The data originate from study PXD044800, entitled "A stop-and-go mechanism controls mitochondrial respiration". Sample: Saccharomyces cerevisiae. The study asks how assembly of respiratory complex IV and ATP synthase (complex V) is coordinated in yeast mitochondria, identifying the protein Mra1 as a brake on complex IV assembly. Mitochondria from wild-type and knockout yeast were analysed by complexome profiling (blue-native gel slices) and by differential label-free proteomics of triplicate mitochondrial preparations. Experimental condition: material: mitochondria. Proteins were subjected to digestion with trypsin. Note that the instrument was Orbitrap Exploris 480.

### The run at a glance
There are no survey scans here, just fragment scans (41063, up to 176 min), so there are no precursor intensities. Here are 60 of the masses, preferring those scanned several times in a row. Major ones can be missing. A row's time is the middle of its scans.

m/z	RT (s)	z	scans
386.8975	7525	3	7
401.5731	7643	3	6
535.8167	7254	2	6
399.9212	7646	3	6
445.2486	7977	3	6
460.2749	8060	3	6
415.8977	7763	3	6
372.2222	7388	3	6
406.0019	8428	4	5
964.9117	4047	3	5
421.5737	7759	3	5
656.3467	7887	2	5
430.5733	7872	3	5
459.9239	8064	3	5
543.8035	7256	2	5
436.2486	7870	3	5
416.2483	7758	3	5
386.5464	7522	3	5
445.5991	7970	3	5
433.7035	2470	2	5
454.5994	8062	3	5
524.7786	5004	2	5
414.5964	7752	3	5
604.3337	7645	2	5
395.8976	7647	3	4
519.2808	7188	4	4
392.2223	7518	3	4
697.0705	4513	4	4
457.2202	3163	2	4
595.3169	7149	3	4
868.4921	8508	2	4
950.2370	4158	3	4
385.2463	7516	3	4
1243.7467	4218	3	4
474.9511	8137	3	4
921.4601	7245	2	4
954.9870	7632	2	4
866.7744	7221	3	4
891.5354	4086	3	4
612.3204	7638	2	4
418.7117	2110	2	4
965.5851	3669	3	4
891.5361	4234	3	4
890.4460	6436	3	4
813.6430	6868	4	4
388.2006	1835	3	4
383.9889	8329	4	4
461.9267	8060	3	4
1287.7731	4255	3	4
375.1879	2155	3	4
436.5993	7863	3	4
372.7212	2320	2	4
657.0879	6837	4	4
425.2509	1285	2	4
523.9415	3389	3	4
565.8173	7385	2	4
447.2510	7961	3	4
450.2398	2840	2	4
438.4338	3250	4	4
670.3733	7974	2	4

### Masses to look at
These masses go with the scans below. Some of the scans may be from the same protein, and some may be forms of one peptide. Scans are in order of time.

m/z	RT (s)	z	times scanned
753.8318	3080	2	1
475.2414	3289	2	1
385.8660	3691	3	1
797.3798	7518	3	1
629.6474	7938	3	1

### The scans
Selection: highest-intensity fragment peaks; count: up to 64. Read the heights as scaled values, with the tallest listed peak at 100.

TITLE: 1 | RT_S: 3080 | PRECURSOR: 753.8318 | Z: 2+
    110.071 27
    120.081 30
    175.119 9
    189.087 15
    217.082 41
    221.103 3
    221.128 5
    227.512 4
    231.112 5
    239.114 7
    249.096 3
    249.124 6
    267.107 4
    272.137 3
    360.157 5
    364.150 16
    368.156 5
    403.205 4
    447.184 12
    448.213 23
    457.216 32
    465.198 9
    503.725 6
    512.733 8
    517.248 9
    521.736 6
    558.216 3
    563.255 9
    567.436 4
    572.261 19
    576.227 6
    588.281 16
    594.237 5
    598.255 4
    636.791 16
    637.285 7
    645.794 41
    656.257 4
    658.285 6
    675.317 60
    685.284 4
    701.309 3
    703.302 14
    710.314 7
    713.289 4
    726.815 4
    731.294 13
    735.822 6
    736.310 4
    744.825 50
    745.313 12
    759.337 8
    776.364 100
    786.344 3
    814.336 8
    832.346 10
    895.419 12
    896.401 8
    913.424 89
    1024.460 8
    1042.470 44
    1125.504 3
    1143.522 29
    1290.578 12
Top candidate: SEFTEHTSANNNR
Confidence in the match: 99%
From: Single-stranded DNA-binding protein RIM1, mitochondrial (RIM1, P32445)
Fragment annotation:
mz,ion
776.364,y(7)
913.424,y(8)
675.317,y(6)
744.825,parent-H2O++
1042.470,y(9)
645.794,y(11)++
217.082,b(2)
457.216,y(8)++
120.081,Imm-F
1143.522,y(10)
110.071,Imm-H
448.213,y(8)-H2O++
572.261,y(10)++
636.791,y(11)-H2O++
588.281,y(5)
364.150,b(3)
189.087,a(2)
703.302,a(6)
731.294,b(6)
447.184,b(4)-H2O
745.313,parent-NH3++
895.419,y(8)-H2O
1290.578,y(11)
832.346,b(7)
175.119,y(1)
465.198,b(4)
563.255,y(10)-H2O++
517.248,y(4)
759.337,y(7)-NH3
512.733,y(9)-H2O++
896.401,y(8)-NH3
814.336,b(7)-H2O
1024.460,y(9)-H2O
239.114,internal HT
710.314,y(12)++
637.285,y(11)-NH3++
576.227,b(5)-H2O
521.736,y(9)++
249.124,internal FT
658.285,y(6)-NH3
221.128,internal FT-CO
594.237,b(5)
231.112,internal FT-H2O
368.156,internal TEH
403.205,y(3)
267.107,internal EH
713.289,b(6)-H2O
701.309,y(12)-H2O++
272.137,y(2)-NH3
249.096,internal EH-H2O
1125.504,y(10)-H2O
221.103,internal HT-H2O

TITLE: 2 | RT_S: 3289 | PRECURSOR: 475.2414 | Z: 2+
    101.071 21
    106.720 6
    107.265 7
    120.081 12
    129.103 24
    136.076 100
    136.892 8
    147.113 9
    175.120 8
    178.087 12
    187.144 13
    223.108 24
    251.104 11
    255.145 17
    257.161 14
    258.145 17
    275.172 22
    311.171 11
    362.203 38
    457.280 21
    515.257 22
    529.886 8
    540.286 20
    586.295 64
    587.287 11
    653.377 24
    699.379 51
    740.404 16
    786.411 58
Top candidate: YSIAS(fo)QPR
Confidence in the match: 85%
From: Single-stranded DNA-binding protein RIM1, mitochondrial (RIM1, P32445)
Fragment annotation:
mz,ion
136.076,Imm-Y
586.295,y(5)
786.411,y(7)
699.379,y(6)
223.108,a(2)
515.257,y(4)
101.071,Imm-Q
255.145,y(2)-NH3
251.104,b(2)
175.120,y(1)

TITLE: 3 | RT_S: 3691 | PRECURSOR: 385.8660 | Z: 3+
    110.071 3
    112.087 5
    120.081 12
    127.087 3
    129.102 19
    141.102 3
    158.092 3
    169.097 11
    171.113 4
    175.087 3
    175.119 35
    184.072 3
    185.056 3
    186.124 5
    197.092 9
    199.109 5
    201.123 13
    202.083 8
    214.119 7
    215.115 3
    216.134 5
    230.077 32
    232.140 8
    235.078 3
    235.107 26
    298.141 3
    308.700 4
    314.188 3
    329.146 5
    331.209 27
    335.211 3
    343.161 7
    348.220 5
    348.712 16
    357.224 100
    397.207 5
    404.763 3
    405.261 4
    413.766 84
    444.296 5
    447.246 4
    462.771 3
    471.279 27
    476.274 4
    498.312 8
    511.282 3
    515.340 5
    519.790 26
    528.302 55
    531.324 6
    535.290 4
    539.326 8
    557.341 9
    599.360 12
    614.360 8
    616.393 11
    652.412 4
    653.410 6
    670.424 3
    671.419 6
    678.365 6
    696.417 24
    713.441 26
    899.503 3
Top candidate: DFSKM(ox)SIVGR
Confidence in the match: 99%
From: Single-stranded DNA-binding protein RIM1, mitochondrial (RIM1, P32445)
Fragment annotation:
mz,ion
175.119,y(1)
331.209,y(3)
235.107,a(2)
120.081,Imm-F
614.360,y(6)-CH4SO
232.140,y(2)
678.365,y(6)
531.324,y(5)
112.087,Imm-R-NH3
444.296,y(4)
447.246,y(8)++
158.092,y(1)-NH3
215.115,y(2)-NH3

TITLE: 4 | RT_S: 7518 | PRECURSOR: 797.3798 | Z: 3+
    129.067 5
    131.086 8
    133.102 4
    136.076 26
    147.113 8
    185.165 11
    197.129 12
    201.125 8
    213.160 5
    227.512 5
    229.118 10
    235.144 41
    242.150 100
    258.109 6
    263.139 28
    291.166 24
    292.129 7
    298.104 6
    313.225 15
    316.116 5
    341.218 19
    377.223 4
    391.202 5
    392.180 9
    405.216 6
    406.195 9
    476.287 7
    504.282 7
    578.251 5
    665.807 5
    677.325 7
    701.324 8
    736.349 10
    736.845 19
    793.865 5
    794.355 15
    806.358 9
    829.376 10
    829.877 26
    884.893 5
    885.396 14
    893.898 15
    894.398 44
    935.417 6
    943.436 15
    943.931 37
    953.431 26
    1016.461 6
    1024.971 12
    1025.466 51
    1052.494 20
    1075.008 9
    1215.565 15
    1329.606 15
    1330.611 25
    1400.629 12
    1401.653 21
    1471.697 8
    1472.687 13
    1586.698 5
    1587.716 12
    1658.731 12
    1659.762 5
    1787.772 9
Top candidate: GALVYVEADAAN(deam)YVFERDDGSK
Confidence in the match: 99%
From: Single-stranded DNA-binding protein RIM1, mitochondrial (RIM1, P32445)
Fragment annotation:
mz,ion
242.150,b(3)
1025.466,y(18)++
894.398,y(16)++
235.144,internal VY-CO
943.931,y(17)++
263.139,internal VY
953.431,y(8)
136.076,Imm-Y
829.877,y(15)++
1330.611,y(11)
291.166,y(3)
1401.653,y(12)
1052.494,y(9)
341.218,b(4)
736.845,y(13)++
794.355,y(14)++
313.225,a(4)
1215.565,y(10)
885.396,y(16)-H2O++
1472.687,y(13)
1587.716,y(14)
1658.731,y(15)
185.165,internal LV-CO
229.118,internal VE
1787.772,y(16)
1075.008,y(19)++
806.358,y(7)
406.195,y(4)
147.113,y(1)
701.324,y(12)++
201.125,internal VE-CO
677.325,y(6)
504.282,b(5)
476.287,a(5)
935.417,y(8)-H2O
258.109,internal ADA
298.104,internal EAD-H2O
1016.461,y(18)-H2O++
129.067,b(2)
213.160,internal LV
316.116,internal EAD
665.807,y(11)++

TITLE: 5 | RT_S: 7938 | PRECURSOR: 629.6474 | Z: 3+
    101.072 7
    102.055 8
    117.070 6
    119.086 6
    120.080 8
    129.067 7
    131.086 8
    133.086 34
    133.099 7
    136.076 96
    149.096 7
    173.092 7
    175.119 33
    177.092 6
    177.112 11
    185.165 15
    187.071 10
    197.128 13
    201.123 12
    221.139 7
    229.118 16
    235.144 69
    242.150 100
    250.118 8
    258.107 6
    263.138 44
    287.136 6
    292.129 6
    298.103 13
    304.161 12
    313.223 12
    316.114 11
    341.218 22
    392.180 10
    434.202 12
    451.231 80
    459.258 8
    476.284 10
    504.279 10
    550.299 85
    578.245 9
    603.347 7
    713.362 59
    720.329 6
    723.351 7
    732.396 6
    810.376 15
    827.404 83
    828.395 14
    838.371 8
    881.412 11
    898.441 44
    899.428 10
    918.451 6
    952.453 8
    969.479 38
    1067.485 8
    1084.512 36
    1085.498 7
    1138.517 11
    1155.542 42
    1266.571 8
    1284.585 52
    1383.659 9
Compared with scan 4, the neutral mass is about 503.20 Da lighter. Recurring here: that scan's b(2), b(3), b(4) and b(5). Moved by the same mass: scan 4's y(11) to 827.404 (y(6) here), y(12) to 898.441 (y(7) here), y(13) to 969.479 (y(8) here), y(14) to 1084.512 (y(9) here), y(15) to 1155.542 (y(10) here).
Top candidate: GALVYVEADAANYVFER
Confidence in the match: 99%
From: Single-stranded DNA-binding protein RIM1, mitochondrial (RIM1, P32445)
Fragment annotation:
mz,ion
242.150,b(3)
136.076,Imm-Y
550.299,y(4)
827.404,y(6)
451.231,y(3)
235.144,internal VY-CO
713.362,y(5)
1284.585,y(11)
898.441,y(7)
263.138,internal VY
1155.542,y(10)
969.479,y(8)
1084.512,y(9)
175.119,y(1)
341.218,b(4)
229.118,internal VE
810.376,y(6)-NH3
298.103,internal EAD-H2O
304.161,y(2)
434.202,y(3)-NH3
201.123,internal VE-CO
313.223,a(4)
881.412,y(7)-NH3
316.114,internal EAD
1138.517,y(10)-NH3
504.279,b(5)
476.284,a(5)
392.180,internal YVE
187.071,internal AD
1383.659,y(12)
1266.571,y(11)-H2O
120.080,Imm-F
102.055,Imm-E
952.453,y(8)-NH3
1067.485,y(9)-NH3
129.067,b(2)
603.347,b(6)
101.072,a(2)
918.451,b(9)
258.107,internal ADA
732.396,b(7)
287.136,y(2)-NH3

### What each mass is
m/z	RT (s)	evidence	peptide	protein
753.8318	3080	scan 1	SEFTEHTSANNNR	RIM1
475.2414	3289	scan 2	YSIAS(fo)QPR	RIM1
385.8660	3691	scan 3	DFSKM(ox)SIVGR	RIM1
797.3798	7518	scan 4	GALVYVEADAAN(deam)YVFERDDGSK	RIM1
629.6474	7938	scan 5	GALVYVEADAANYVFER	RIM1

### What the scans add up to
- Scans 1, 2, 3, 4 and 5: 5 peptides of Single-stranded DNA-binding protein RIM1, mitochondrial (RIM1, P32445). These scans cover residues 18-27, 30-42, 46-53 and 81-102 of its 135 residues.